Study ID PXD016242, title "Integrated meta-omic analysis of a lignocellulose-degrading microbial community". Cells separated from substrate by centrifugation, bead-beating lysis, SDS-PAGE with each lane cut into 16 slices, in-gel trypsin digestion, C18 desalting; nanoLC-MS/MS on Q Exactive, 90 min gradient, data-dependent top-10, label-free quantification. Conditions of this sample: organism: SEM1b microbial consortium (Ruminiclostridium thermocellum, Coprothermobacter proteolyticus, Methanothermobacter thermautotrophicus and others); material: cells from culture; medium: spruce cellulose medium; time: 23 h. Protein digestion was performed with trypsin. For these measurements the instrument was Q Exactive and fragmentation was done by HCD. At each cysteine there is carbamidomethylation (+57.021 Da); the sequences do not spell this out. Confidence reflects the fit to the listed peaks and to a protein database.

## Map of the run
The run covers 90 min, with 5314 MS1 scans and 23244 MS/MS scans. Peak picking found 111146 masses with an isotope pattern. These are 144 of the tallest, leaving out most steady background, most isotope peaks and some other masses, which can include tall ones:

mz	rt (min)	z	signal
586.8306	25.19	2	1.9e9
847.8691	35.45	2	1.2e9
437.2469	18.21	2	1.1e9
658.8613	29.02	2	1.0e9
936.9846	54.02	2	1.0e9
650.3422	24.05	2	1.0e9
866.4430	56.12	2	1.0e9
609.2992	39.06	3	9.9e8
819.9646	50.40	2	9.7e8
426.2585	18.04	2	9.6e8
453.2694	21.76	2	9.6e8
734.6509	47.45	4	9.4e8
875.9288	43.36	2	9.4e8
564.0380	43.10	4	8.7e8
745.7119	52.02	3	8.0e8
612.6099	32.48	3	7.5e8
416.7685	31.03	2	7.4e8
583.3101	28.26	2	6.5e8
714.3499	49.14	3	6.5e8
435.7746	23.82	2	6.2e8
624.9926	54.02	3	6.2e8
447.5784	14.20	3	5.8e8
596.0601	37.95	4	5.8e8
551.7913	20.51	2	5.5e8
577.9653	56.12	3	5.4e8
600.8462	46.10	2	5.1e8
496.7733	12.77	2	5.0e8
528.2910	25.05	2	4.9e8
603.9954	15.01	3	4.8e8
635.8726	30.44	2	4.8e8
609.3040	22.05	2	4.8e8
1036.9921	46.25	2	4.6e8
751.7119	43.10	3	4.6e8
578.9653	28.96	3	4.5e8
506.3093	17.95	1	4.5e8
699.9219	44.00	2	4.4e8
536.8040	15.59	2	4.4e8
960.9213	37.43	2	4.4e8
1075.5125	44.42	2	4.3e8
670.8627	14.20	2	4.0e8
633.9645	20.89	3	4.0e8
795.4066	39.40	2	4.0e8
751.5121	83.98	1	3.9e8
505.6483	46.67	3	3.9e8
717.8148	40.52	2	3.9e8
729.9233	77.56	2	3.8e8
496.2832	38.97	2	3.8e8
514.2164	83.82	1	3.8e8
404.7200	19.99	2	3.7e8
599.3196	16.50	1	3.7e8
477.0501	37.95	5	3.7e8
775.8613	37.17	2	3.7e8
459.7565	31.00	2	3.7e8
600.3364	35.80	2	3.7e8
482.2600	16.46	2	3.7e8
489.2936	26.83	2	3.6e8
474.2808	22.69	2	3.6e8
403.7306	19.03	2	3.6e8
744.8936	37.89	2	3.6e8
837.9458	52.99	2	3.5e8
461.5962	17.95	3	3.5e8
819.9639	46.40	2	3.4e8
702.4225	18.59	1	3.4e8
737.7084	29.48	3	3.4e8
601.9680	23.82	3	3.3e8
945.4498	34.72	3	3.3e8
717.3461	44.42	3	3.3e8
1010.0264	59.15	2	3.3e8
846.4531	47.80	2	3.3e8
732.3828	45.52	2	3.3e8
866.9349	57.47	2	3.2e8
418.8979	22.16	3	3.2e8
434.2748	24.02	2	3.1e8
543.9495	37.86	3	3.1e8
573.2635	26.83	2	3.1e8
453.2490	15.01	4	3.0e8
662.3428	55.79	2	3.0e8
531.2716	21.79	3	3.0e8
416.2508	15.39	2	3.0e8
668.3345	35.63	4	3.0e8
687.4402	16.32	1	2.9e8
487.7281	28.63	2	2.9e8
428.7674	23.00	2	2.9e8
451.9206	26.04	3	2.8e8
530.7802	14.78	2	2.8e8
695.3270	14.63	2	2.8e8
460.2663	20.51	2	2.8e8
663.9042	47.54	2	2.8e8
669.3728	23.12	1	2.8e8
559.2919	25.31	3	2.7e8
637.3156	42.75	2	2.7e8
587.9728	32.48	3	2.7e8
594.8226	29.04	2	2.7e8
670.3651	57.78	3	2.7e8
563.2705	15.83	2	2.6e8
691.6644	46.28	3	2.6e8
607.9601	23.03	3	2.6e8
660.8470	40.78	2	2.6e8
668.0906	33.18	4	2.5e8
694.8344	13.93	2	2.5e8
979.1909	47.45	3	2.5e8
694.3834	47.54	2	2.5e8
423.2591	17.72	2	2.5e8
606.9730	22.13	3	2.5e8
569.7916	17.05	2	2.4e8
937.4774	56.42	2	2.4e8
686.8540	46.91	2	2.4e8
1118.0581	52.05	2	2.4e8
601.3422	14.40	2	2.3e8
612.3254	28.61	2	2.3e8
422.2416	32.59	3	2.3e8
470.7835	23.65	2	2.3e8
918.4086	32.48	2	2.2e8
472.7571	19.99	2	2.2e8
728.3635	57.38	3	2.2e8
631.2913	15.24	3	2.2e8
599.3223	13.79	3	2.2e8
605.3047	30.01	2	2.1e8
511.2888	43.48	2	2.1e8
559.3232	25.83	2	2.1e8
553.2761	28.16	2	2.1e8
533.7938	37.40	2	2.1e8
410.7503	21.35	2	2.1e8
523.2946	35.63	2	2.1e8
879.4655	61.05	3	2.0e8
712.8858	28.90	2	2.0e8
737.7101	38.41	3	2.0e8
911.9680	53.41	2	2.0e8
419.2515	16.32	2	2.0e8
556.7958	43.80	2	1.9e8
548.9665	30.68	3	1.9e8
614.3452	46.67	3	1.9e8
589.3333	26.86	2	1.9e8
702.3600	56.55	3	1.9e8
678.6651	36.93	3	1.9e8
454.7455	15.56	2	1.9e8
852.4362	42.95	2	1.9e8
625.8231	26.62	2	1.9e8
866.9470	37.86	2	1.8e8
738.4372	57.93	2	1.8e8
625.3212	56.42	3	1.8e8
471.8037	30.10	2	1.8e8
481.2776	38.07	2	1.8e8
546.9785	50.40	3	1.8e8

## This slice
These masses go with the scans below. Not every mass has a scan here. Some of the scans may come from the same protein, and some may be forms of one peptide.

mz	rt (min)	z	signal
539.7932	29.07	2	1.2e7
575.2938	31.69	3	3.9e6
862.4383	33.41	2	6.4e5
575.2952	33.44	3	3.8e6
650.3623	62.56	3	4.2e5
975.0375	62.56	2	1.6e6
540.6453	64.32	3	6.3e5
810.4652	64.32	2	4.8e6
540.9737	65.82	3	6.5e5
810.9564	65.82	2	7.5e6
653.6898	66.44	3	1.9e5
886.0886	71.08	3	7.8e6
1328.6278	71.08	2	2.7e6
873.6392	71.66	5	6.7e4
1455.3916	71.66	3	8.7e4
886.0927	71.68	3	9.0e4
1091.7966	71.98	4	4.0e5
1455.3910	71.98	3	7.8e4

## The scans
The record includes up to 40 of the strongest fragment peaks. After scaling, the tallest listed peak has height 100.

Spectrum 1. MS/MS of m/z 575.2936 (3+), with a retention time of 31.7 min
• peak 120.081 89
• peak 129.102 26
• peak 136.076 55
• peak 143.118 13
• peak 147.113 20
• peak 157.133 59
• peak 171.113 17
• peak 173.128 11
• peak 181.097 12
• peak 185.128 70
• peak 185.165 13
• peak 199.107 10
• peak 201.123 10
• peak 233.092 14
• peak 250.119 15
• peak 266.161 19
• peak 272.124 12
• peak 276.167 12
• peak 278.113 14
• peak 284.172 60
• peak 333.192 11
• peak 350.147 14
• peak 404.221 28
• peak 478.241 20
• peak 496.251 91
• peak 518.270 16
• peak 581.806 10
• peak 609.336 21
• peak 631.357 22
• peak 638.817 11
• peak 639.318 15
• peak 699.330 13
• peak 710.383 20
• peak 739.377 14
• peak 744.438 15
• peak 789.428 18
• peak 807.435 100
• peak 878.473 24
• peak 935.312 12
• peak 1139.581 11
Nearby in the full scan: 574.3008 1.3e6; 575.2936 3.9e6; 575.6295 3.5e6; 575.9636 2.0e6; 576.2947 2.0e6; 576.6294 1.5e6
Interpreted peaks: 147.113 = y1 +K; 284.172 = y2 +H; 496.251 = y4 +PN[+0.9840]; 609.336 = y5 +L; 710.383 = y6 +T; 807.435 = y7 +P; 404.221 = y7²⁺; 878.473 = y8 +A; 1139.581 = y11 +GGF; 185.128 = b2 +IA; 699.330 = b8; 129.102 = y1-H2O; 266.161 = y2-H2O; 478.241 = y4-H2O; 789.428 = y7-H2O; 157.133 = a2; 143.118 = internal-AV-CO; 171.113 = internal-AV; 181.097 = internal-PT-H2O; 199.107 = internal-PT; 272.124 = internal-VGD; 350.147 = internal-PN[+0.9840]H; 120.081 = immonium F
Sequences that fit:
#1 IAVGDEGGFAPTLPN[+0.9840]HK - confident, 99%

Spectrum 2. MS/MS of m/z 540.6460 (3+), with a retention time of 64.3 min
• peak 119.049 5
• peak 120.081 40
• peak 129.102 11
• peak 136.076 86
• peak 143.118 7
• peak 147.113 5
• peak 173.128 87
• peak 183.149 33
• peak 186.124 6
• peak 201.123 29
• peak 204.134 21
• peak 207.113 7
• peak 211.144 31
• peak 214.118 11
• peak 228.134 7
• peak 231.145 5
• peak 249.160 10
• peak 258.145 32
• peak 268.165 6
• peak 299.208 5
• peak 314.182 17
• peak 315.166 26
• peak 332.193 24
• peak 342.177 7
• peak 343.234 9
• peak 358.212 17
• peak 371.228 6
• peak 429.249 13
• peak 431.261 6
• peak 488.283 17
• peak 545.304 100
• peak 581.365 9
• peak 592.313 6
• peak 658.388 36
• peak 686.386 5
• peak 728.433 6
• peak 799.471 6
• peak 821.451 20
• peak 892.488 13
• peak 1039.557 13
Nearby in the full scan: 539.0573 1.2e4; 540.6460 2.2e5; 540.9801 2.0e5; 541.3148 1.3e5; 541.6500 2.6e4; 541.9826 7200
Interpreted peaks: 147.113 = y1 +K; 204.134 = y2 +G; 332.193 = y3 +Q; 431.261 = y4 +V; 488.283 = y5 +G; 545.304 = y6 +G; 658.388 = y7 +L; 821.451 = y8 +Y; 892.488 = y9 +A; 1039.557 = y10 +F; 201.123 = b2 +SL; 258.145 = b3 +G; 371.228 = b4 +L; 581.365 = b6 +PL; 728.433 = b7 +F; 799.471 = b8 +A; 129.102 = y1-H2O; 186.124 = y2-H2O; 314.182 = y3-H2O; 315.166 = y3-NH3; 173.128 = a2; 343.234 = a4; 183.149 = internal-LP-CO; 211.144 = internal-LP; 214.118 = internal-GGV; 228.134 = internal-VQ; 268.165 = internal-GLP; 342.177 = internal-GGVQ; 358.212 = internal-PLF; 429.249 = internal-PLFA; 592.313 = internal-PLFAY; 120.081 = immonium F; 136.076 = immonium Y
Sequences that fit:
#1 SLGLPLFAYLGGVQGK - confident, 99%

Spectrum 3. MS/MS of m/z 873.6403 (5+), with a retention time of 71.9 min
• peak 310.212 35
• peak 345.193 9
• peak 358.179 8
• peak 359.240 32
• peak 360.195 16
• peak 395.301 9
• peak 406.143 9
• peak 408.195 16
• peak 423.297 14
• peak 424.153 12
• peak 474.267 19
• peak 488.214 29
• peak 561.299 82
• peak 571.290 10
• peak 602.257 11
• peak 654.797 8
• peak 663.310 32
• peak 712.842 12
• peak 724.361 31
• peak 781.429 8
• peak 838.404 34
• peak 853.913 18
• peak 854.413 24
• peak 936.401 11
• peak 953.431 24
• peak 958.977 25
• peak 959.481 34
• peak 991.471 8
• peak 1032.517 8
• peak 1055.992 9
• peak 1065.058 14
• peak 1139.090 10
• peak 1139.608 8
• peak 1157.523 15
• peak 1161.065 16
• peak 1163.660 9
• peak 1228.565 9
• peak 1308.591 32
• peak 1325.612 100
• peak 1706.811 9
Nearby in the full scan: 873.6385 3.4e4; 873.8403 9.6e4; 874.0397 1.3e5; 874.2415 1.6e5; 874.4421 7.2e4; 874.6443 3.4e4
Interpreted peaks: 359.240 = y3 +ALR; 474.267 = y4 +D; 561.299 = y5 +S; 724.361 = y6 +Y; 838.404 = y7 +N; 953.431 = y8 +D; 1157.523 = y10 +GF; 1228.565 = y11 +A; 1325.612 = y12 +P; 663.310 = y12²⁺; 712.842 = y13²⁺ +V; 310.212 = b3 +VLP; 423.297 = b4 +I; 1065.058 = b21²⁺; 936.401 = y8-NH3; 1308.591 = y12-NH3; 654.797 = y12-NH3²⁺; 395.301 = a4; 358.179 = internal-PLM[+15.9949]; 360.195 = internal-M[+15.9949]IV; 406.143 = internal-EFM[+15.9949]-H2O; 408.195 = internal-FM[+15.9949]I; 424.153 = internal-EFM[+15.9949]; 488.214 = internal-PAGFD; 571.290 = internal-PLM[+15.9949]NV; 602.257 = internal-PAGFDN
Sequences that fit:
#1 VLPIPLM[+15.9949]NVINGGVHADSGLDFQEFM[+15.9949]IVPAGFDNYSDALR - fairly confident, 90%

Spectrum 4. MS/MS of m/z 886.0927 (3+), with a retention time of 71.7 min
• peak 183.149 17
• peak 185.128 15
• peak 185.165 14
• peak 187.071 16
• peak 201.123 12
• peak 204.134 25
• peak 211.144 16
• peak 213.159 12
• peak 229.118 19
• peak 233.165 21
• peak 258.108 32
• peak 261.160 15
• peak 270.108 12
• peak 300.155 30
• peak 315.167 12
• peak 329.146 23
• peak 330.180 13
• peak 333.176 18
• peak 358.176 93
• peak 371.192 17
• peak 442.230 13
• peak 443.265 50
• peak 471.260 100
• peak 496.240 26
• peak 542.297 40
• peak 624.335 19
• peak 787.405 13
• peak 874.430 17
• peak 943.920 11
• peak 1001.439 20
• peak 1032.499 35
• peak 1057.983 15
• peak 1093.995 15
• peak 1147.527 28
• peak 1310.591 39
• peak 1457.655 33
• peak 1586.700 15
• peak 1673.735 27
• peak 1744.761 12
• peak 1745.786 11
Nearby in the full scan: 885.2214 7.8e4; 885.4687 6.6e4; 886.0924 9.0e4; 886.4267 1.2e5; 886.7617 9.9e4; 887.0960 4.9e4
Interpreted peaks: 204.134 = y2 +GK; 333.176 = y3 +E; 496.240 = y4 +Y; 624.335 = y5 +K; 787.405 = y6 +Y; 874.430 = y7 +S; 1032.499 = y9 +GT; 1147.527 = y10 +D; 1310.591 = y11 +Y; 1457.655 = y12 +F; 1586.700 = y13 +E; 1673.735 = y14 +S; 1744.761 = y15 +A; 943.920 = y17²⁺ +AA; 1001.439 = y18²⁺ +D; 1057.983 = y19²⁺ +L; 358.176 = b3 +[-17.0265]-QVF; 471.260 = b4 +L; 542.297 = b5 +A; 315.167 = y3-H2O; 330.180 = a3; 443.265 = a4; 185.128 = internal-LA; 187.071 = internal-DA; 201.123 = internal-LD-CO; 229.118 = internal-LD; 233.165 = internal-FL-CO; 258.108 = internal-DAA; 261.160 = internal-FL; 300.155 = internal-ALD; 329.146 = internal-DAAA; 371.192 = internal-ALDA
Sequences that fit:
#1 [-17.0265]-QVFLALDAAASEFYDGTSYKYEGK - confident, 99%

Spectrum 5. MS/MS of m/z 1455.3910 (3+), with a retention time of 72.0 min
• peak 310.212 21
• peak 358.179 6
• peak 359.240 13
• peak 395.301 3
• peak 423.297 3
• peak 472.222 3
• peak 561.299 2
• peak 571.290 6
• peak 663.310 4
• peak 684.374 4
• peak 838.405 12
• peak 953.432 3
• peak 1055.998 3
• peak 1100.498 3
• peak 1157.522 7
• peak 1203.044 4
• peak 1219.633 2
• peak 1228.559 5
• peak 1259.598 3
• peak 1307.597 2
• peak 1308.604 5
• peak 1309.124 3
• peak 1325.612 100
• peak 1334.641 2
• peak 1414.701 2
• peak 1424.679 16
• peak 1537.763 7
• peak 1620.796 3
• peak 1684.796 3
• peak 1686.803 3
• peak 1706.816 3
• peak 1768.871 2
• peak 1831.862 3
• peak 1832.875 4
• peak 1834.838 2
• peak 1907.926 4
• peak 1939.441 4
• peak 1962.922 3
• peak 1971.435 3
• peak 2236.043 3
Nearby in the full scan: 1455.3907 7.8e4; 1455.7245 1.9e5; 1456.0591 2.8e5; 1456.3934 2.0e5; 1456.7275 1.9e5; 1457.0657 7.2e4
The same neutral mass as scan 3, in a different charge state and at about the same time. Shared peaks include that scan's y3, y5, y7, y8, y10, y11, y12 and y12²⁺.
Interpreted peaks: 359.240 = y3 +ALR; 561.299 = y5 +SD; 838.405 = y7 +NY; 953.432 = y8 +D; 1100.498 = y9 +F; 1157.522 = y10 +G; 1228.559 = y11 +A; 1325.612 = y12 +P; 663.310 = y12²⁺; 1424.679 = y13 +V; 1537.763 = y14 +I; 1684.796 = y15 +M[+15.9949]; 1831.862 = y16 +F; 2236.043 = y19 +FQE; 1971.435 = y36²⁺; 310.212 = b3 +VLP; 423.297 = b4 +I; 1307.597 = y12-H2O; 1620.796 = y15-CH4SO; 1962.922 = y36-NH3²⁺; 395.301 = a4; 358.179 = internal-PLM[+15.9949]; 472.222 = internal-PLM[+15.9949]N; 571.290 = internal-PLM[+15.9949]NV; 684.374 = internal-PLM[+15.9949]NVI; 1832.875 = y16 isotope
Sequences that fit:
#1 VLPIPLM[+15.9949]NVINGGVHADSGLDFQEFM[+15.9949]IVPAGFDNYSDALR - fairly confident, 90%

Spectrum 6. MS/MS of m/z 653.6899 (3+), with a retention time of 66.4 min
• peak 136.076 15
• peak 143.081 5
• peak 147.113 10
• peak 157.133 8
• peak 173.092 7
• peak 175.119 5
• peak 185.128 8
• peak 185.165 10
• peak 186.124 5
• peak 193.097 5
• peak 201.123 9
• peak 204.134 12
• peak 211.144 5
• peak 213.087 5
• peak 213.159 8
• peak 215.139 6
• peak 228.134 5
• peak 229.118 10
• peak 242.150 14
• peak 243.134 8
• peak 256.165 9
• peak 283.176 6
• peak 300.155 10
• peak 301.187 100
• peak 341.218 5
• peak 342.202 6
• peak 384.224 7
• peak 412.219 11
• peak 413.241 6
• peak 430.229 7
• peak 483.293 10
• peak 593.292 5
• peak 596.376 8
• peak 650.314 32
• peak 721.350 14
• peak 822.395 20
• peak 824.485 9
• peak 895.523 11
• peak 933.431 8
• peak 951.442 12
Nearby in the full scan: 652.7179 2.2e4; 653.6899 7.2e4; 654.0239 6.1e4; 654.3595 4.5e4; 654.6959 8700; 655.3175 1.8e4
Interpreted peaks: 147.113 = y1 +K; 204.134 = y2 +G; 301.187 = y3 +P; 430.229 = y4 +E; 593.292 = y5 +Y; 650.314 = y6 +G; 721.350 = y7 +A; 822.395 = y8 +T; 951.442 = y9 +Q[+0.9840]; 143.081 = b2 +AA; 256.165 = b3 +L; 384.224 = b4 +Q; 483.293 = b5 +V; 596.376 = b6 +L; 824.485 = b8 +VE; 895.523 = b9 +A; 186.124 = y2-H2O; 283.176 = y3-H2O; 412.219 = y4-H2O; 933.431 = y9-H2O; 157.133 = internal-AL-CO; 173.092 = internal-TA; 185.128 = internal-AL; 185.165 = internal-VL-CO; 201.123 = internal-VE-CO; 213.159 = internal-VL; 215.139 = internal-IQ[+0.9840]-CO; 228.134 = internal-QV; 229.118 = internal-VE; 242.150 = internal-LQ; 243.134 = internal-IQ[+0.9840]; 300.155 = internal-VEA; 341.218 = internal-LQV; 342.202 = internal-LVE; 413.241 = internal-LVEA; 136.076 = immonium Y
Sequences that fit:
#1 AALQVLVEAIQ[+0.9840]TAGYEPGK - fairly confident, 85%
#2 AALQVLVEAIQTAGYEPGK with an M+1 precursor - doubtful, 10%

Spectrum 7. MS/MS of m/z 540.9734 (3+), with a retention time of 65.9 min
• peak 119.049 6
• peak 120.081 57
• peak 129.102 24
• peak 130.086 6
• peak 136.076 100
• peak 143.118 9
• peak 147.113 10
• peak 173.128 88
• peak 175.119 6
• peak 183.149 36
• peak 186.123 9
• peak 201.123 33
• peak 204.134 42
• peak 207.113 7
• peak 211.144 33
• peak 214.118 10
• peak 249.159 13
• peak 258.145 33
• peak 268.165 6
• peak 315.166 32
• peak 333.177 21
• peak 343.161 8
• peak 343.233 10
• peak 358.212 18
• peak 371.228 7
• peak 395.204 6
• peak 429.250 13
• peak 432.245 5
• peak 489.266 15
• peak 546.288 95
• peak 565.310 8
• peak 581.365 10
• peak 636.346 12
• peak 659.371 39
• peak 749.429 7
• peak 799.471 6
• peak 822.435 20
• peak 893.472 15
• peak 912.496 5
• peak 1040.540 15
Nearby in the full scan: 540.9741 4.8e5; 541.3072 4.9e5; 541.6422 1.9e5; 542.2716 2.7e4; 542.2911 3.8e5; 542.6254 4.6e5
Against scan 2, the neutral mass is about 0.98 Da heavier. Shared peaks include that scan's b2, b3, b4, b6, b8, y1 and y2. Shifted by that mass: scan 2's y3 to 333.177, y4 to 432.245, y5 to 489.266, y6 to 546.288, y7 to 659.371.
Interpreted peaks: 147.113 = y1 +K; 204.134 = y2 +G; 333.177 = y3 +Q[+0.9840]; 432.245 = y4 +V; 489.266 = y5 +G; 546.288 = y6 +G; 659.371 = y7 +L; 822.435 = y8 +Y; 893.472 = y9 +A; 1040.540 = y10 +F; 201.123 = b2 +SL; 258.145 = b3 +G; 371.228 = b4 +L; 581.365 = b6 +PL; 799.471 = b8 +FA; 129.102 = y1-H2O; 130.086 = y1-NH3; 186.123 = y2-H2O; 315.166 = y3-H2O; 173.128 = a2; 343.233 = a4; 183.149 = internal-LP-CO; 211.144 = internal-LP; 214.118 = internal-GGV; 268.165 = internal-GLP; 343.161 = internal-GGVQ[+0.9840]; 358.212 = internal-PLF; 429.250 = internal-PLFA; 120.081 = immonium F; 136.076 = immonium Y
Sequences that fit:
#1 SLGLPLFAYLGGVQ[+0.9840]GK - confident, 99%

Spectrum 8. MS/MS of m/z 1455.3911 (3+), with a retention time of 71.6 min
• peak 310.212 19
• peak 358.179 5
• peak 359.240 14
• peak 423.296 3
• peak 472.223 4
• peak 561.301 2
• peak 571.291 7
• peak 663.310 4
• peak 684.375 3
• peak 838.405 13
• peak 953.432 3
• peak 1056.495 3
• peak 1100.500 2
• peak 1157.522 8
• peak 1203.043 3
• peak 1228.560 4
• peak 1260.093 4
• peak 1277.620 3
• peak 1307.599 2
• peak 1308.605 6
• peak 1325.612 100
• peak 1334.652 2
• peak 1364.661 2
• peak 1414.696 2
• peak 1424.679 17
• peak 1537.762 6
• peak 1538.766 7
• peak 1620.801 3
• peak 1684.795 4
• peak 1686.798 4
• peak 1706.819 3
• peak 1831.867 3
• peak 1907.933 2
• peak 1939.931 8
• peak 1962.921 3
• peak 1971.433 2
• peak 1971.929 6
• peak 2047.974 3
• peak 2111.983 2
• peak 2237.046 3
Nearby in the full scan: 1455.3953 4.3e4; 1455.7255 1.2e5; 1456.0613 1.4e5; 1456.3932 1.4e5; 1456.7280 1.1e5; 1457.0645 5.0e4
Same precursor as scan 5 and at about the same time. Shared peaks include scan 5's y11, y12, y12²⁺, y13, y14, y15, y16 and y36²⁺.
Interpreted peaks: 359.240 = y3 +ALR; 561.301 = y5 +SD; 838.405 = y7 +NY; 953.432 = y8 +D; 1100.500 = y9 +F; 1157.522 = y10 +G; 1228.560 = y11 +A; 1325.612 = y12 +P; 663.310 = y12²⁺; 1424.679 = y13 +V; 1537.762 = y14 +I; 1684.795 = y15 +M[+15.9949]; 1831.867 = y16 +F; 1971.433 = y36²⁺; 310.212 = b3 +VLP; 423.296 = b4 +I; 1307.599 = y12-H2O; 1620.801 = y15-CH4SO; 1962.921 = y36-NH3²⁺; 358.179 = internal-PLM[+15.9949]; 472.223 = internal-PLM[+15.9949]N; 571.291 = internal-PLM[+15.9949]NV; 684.375 = internal-PLM[+15.9949]NVI; 1538.766 = y14 isotope; 1971.929 = y36²⁺ isotope
Sequences that fit:
#1 VLPIPLM[+15.9949]NVINGGVHADSGLDFQEFM[+15.9949]IVPAGFDNYSDALR - fairly confident, 90%

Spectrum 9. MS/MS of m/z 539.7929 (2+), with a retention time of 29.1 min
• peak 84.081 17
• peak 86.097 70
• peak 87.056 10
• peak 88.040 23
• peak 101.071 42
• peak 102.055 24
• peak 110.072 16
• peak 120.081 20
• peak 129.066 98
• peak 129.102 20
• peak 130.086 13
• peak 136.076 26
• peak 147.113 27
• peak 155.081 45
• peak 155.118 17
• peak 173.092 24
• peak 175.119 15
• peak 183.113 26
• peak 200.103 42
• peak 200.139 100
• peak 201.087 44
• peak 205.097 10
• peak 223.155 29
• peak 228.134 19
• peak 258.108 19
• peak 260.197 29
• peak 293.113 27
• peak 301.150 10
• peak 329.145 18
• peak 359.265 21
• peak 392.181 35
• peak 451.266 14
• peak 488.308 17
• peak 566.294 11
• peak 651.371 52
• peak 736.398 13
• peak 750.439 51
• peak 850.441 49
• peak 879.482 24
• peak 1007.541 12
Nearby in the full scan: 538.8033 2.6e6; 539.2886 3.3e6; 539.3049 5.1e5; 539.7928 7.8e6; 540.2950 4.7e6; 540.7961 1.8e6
Interpreted peaks: 147.113 = y1 +K; 260.197 = y2 +L; 359.265 = y3 +V; 488.308 = y4 +Q[+0.9840]; 651.371 = y5 +Y; 750.439 = y6 +V; 879.482 = y7 +E; 1007.541 = y9 +GA; 129.066 = b2 +AG; 200.103 = b3 +A; 329.145 = b4 +E; 129.102 = y1-H2O; 130.086 = y1-NH3; 101.071 = a2; 301.150 = a4; 173.092 = internal-AE-CO; 201.087 = internal-AE; 258.108 = internal-GAE; 293.113 = internal-YQ[+0.9840]; 392.181 = internal-EVY; 84.081 = immonium K-NH3; 86.097 = immonium L/I; 102.055 = immonium E; 136.076 = immonium Y
Sequences that fit:
#1 AGAEVYQ[+0.9840]VLK - confident, 99%

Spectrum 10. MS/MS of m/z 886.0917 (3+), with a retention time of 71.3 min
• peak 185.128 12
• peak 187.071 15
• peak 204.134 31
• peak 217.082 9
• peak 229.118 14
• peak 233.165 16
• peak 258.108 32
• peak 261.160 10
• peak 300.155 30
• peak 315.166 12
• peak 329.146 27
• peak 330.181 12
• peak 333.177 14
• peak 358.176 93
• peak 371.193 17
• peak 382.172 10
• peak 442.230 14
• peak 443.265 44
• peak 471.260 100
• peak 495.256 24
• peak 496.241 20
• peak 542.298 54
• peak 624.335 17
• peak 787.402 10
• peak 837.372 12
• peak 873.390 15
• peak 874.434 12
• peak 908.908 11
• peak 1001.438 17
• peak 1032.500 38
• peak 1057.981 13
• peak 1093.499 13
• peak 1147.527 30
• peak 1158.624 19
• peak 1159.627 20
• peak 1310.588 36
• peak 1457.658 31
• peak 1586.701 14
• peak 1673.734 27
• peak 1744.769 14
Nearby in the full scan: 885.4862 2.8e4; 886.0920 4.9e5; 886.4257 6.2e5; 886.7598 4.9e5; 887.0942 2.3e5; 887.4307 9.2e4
Same precursor as scan 4 and at about the same time. Shared peaks include that scan's y10, y11, y12, y13, y14, y15, y18²⁺ and y19²⁺.
Interpreted peaks: 204.134 = y2 +GK; 333.177 = y3 +E; 496.241 = y4 +Y; 624.335 = y5 +K; 787.402 = y6 +Y; 874.434 = y7 +S; 1032.500 = y9 +GT; 1147.527 = y10 +D; 1310.588 = y11 +Y; 1457.658 = y12 +F; 1586.701 = y13 +E; 1673.734 = y14 +S; 837.372 = y14²⁺; 1744.769 = y15 +A; 1001.438 = y18²⁺ +DAA; 1057.981 = y19²⁺ +L; 1093.499 = y20²⁺ +A; 358.176 = b3 +[-17.0265]-QVF; 471.260 = b4 +L; 542.298 = b5 +A; 315.166 = y3-H2O; 330.181 = a3; 443.265 = a4; 185.128 = internal-LA; 187.071 = internal-DA; 217.082 = internal-SE; 229.118 = internal-LD; 233.165 = internal-FL-CO; 258.108 = internal-DAA; 261.160 = internal-FL; 300.155 = internal-ALD; 329.146 = internal-DAAA; 371.193 = internal-ALDA
Sequences that fit:
#1 [-17.0265]-QVFLALDAAASEFYDGTSYKYEGK - confident, 99%

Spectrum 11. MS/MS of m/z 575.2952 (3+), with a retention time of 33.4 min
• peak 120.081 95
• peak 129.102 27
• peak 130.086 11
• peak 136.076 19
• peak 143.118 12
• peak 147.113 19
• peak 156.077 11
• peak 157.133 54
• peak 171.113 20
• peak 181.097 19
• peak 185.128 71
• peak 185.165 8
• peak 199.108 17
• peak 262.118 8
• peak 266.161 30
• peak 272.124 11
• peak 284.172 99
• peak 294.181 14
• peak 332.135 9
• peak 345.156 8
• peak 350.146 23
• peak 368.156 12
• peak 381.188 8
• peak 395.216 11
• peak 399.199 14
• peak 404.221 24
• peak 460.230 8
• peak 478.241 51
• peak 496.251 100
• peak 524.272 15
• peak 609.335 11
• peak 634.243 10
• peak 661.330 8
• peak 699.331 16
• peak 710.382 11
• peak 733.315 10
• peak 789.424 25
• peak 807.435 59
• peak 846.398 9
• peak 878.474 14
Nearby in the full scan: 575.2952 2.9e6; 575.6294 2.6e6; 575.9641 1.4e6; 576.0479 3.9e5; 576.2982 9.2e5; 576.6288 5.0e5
Same precursor as scan 1, but 2 min later. The peaks in common include scan 1's y1, y2, y4, y5, y6, y7, y7²⁺ and y8.
Interpreted peaks: 147.113 = y1 +K; 284.172 = y2 +H; 399.199 = y3 +N[+0.9840]; 496.251 = y4 +P; 609.335 = y5 +L; 710.382 = y6 +T; 807.435 = y7 +P; 404.221 = y7²⁺; 878.474 = y8 +A; 185.128 = b2 +IA; 699.331 = b8; 846.398 = b9 +F; 129.102 = y1-H2O; 130.086 = y1-NH3; 266.161 = y2-H2O; 381.188 = y3-H2O; 478.241 = y4-H2O; 789.424 = y7-H2O; 395.216 = y7-H2O²⁺; 157.133 = a2; 143.118 = internal-AV-CO; 171.113 = internal-AV; 181.097 = internal-PT-H2O; 199.108 = internal-PT; 262.118 = internal-GGF; 272.124 = internal-VGD; 350.146 = internal-PN[+0.9840]H; 524.272 = internal-PTLPN[+0.9840]; 661.330 = internal-PTLPN[+0.9840]H; 120.081 = immonium F
Sequences that fit:
#1 IAVGDEGGFAPTLPN[+0.9840]HK - confident, 99%

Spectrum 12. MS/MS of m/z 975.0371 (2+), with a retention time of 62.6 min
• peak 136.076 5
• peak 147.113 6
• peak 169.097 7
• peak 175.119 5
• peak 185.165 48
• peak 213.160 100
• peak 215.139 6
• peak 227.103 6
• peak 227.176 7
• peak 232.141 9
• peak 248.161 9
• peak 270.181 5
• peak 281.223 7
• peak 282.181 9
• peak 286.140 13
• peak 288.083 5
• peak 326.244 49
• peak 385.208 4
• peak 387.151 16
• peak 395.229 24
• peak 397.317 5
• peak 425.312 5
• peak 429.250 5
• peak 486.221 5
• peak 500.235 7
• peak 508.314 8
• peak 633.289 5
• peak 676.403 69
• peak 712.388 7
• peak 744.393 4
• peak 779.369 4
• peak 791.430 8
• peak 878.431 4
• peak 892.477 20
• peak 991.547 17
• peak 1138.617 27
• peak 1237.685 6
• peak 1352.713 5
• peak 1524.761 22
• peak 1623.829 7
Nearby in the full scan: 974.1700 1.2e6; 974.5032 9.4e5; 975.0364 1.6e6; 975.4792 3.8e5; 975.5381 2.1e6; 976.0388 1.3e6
Interpreted peaks: 147.113 = y1 +K; 248.161 = y2 +T; 395.229 = y3 +F; 508.314 = y4 +I; 676.403 = y6 +PA; 791.430 = y7 +N[+0.9840]; 892.477 = y8 +T; 991.547 = y9 +V; 1138.617 = y10 +F; 1237.685 = y11 +V; 1352.713 = y12 +D; 1524.761 = y14 +GD; 1623.829 = y15 +V; 213.160 = b2 +VL; 326.244 = b3 +L; 425.312 = b4 +V; 712.388 = b7 +GDD; 185.165 = a2; 397.317 = a4; 169.097 = internal-PA; 227.176 = internal-LL; 270.181 = internal-LVG; 282.181 = internal-PAI; 288.083 = internal-GDD; 385.208 = internal-LVGD; 387.151 = internal-VGDD; 429.250 = internal-PAIF
Sequences that fit:
#1 VLLVGDDVFVTN[+0.9840]PAIFTK - confident, 99%

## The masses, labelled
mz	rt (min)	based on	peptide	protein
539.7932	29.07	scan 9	AGAEVYQ[+0.9840]VLK	eno
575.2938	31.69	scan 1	IAVGDEGGFAPTLPN[+0.9840]HK	eno
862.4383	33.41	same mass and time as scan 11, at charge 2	IAVGDEGGFAPTLPN[+0.9840]HK	eno
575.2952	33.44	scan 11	IAVGDEGGFAPTLPN[+0.9840]HK	eno
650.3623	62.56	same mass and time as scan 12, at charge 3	VLLVGDDVFVTN[+0.9840]PAIFTK	eno
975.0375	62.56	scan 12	VLLVGDDVFVTN[+0.9840]PAIFTK	eno
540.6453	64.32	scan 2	SLGLPLFAYLGGVQGK	eno
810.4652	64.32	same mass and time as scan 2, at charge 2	SLGLPLFAYLGGVQGK	eno
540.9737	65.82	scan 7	SLGLPLFAYLGGVQ[+0.9840]GK	eno
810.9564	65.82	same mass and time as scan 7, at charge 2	SLGLPLFAYLGGVQ[+0.9840]GK	eno
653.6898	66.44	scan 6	AALQVLVEAIQ[+0.9840]TAGYEPGK	eno
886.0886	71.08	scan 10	[-17.0265]-QVFLALDAAASEFYDGTSYKYEGK	eno
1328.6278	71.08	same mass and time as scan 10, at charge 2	[-17.0265]-QVFLALDAAASEFYDGTSYKYEGK	eno
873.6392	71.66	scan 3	VLPIPLM[+15.9949]NVINGGVHADSGLDFQEFM[+15.9949]IVPAGFDNYSDALR	eno
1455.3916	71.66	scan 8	VLPIPLM[+15.9949]NVINGGVHADSGLDFQEFM[+15.9949]IVPAGFDNYSDALR	eno
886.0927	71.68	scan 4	[-17.0265]-QVFLALDAAASEFYDGTSYKYEGK	eno
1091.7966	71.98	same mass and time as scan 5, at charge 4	VLPIPLM[+15.9949]NVINGGVHADSGLDFQEFM[+15.9949]IVPAGFDNYSDALR	eno
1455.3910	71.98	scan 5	VLPIPLM[+15.9949]NVINGGVHADSGLDFQEFM[+15.9949]IVPAGFDNYSDALR	eno

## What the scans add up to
- Scans 1, 2, 3, 4, 5, 6, 7, 8, 9, 10, 11 and 12: 7 peptides of Enolase (eno, B5Y9E0, Coprothermobacter proteolyticus). These scans cover residues 129-194, 204-263 and 309-326 of its 432 residues.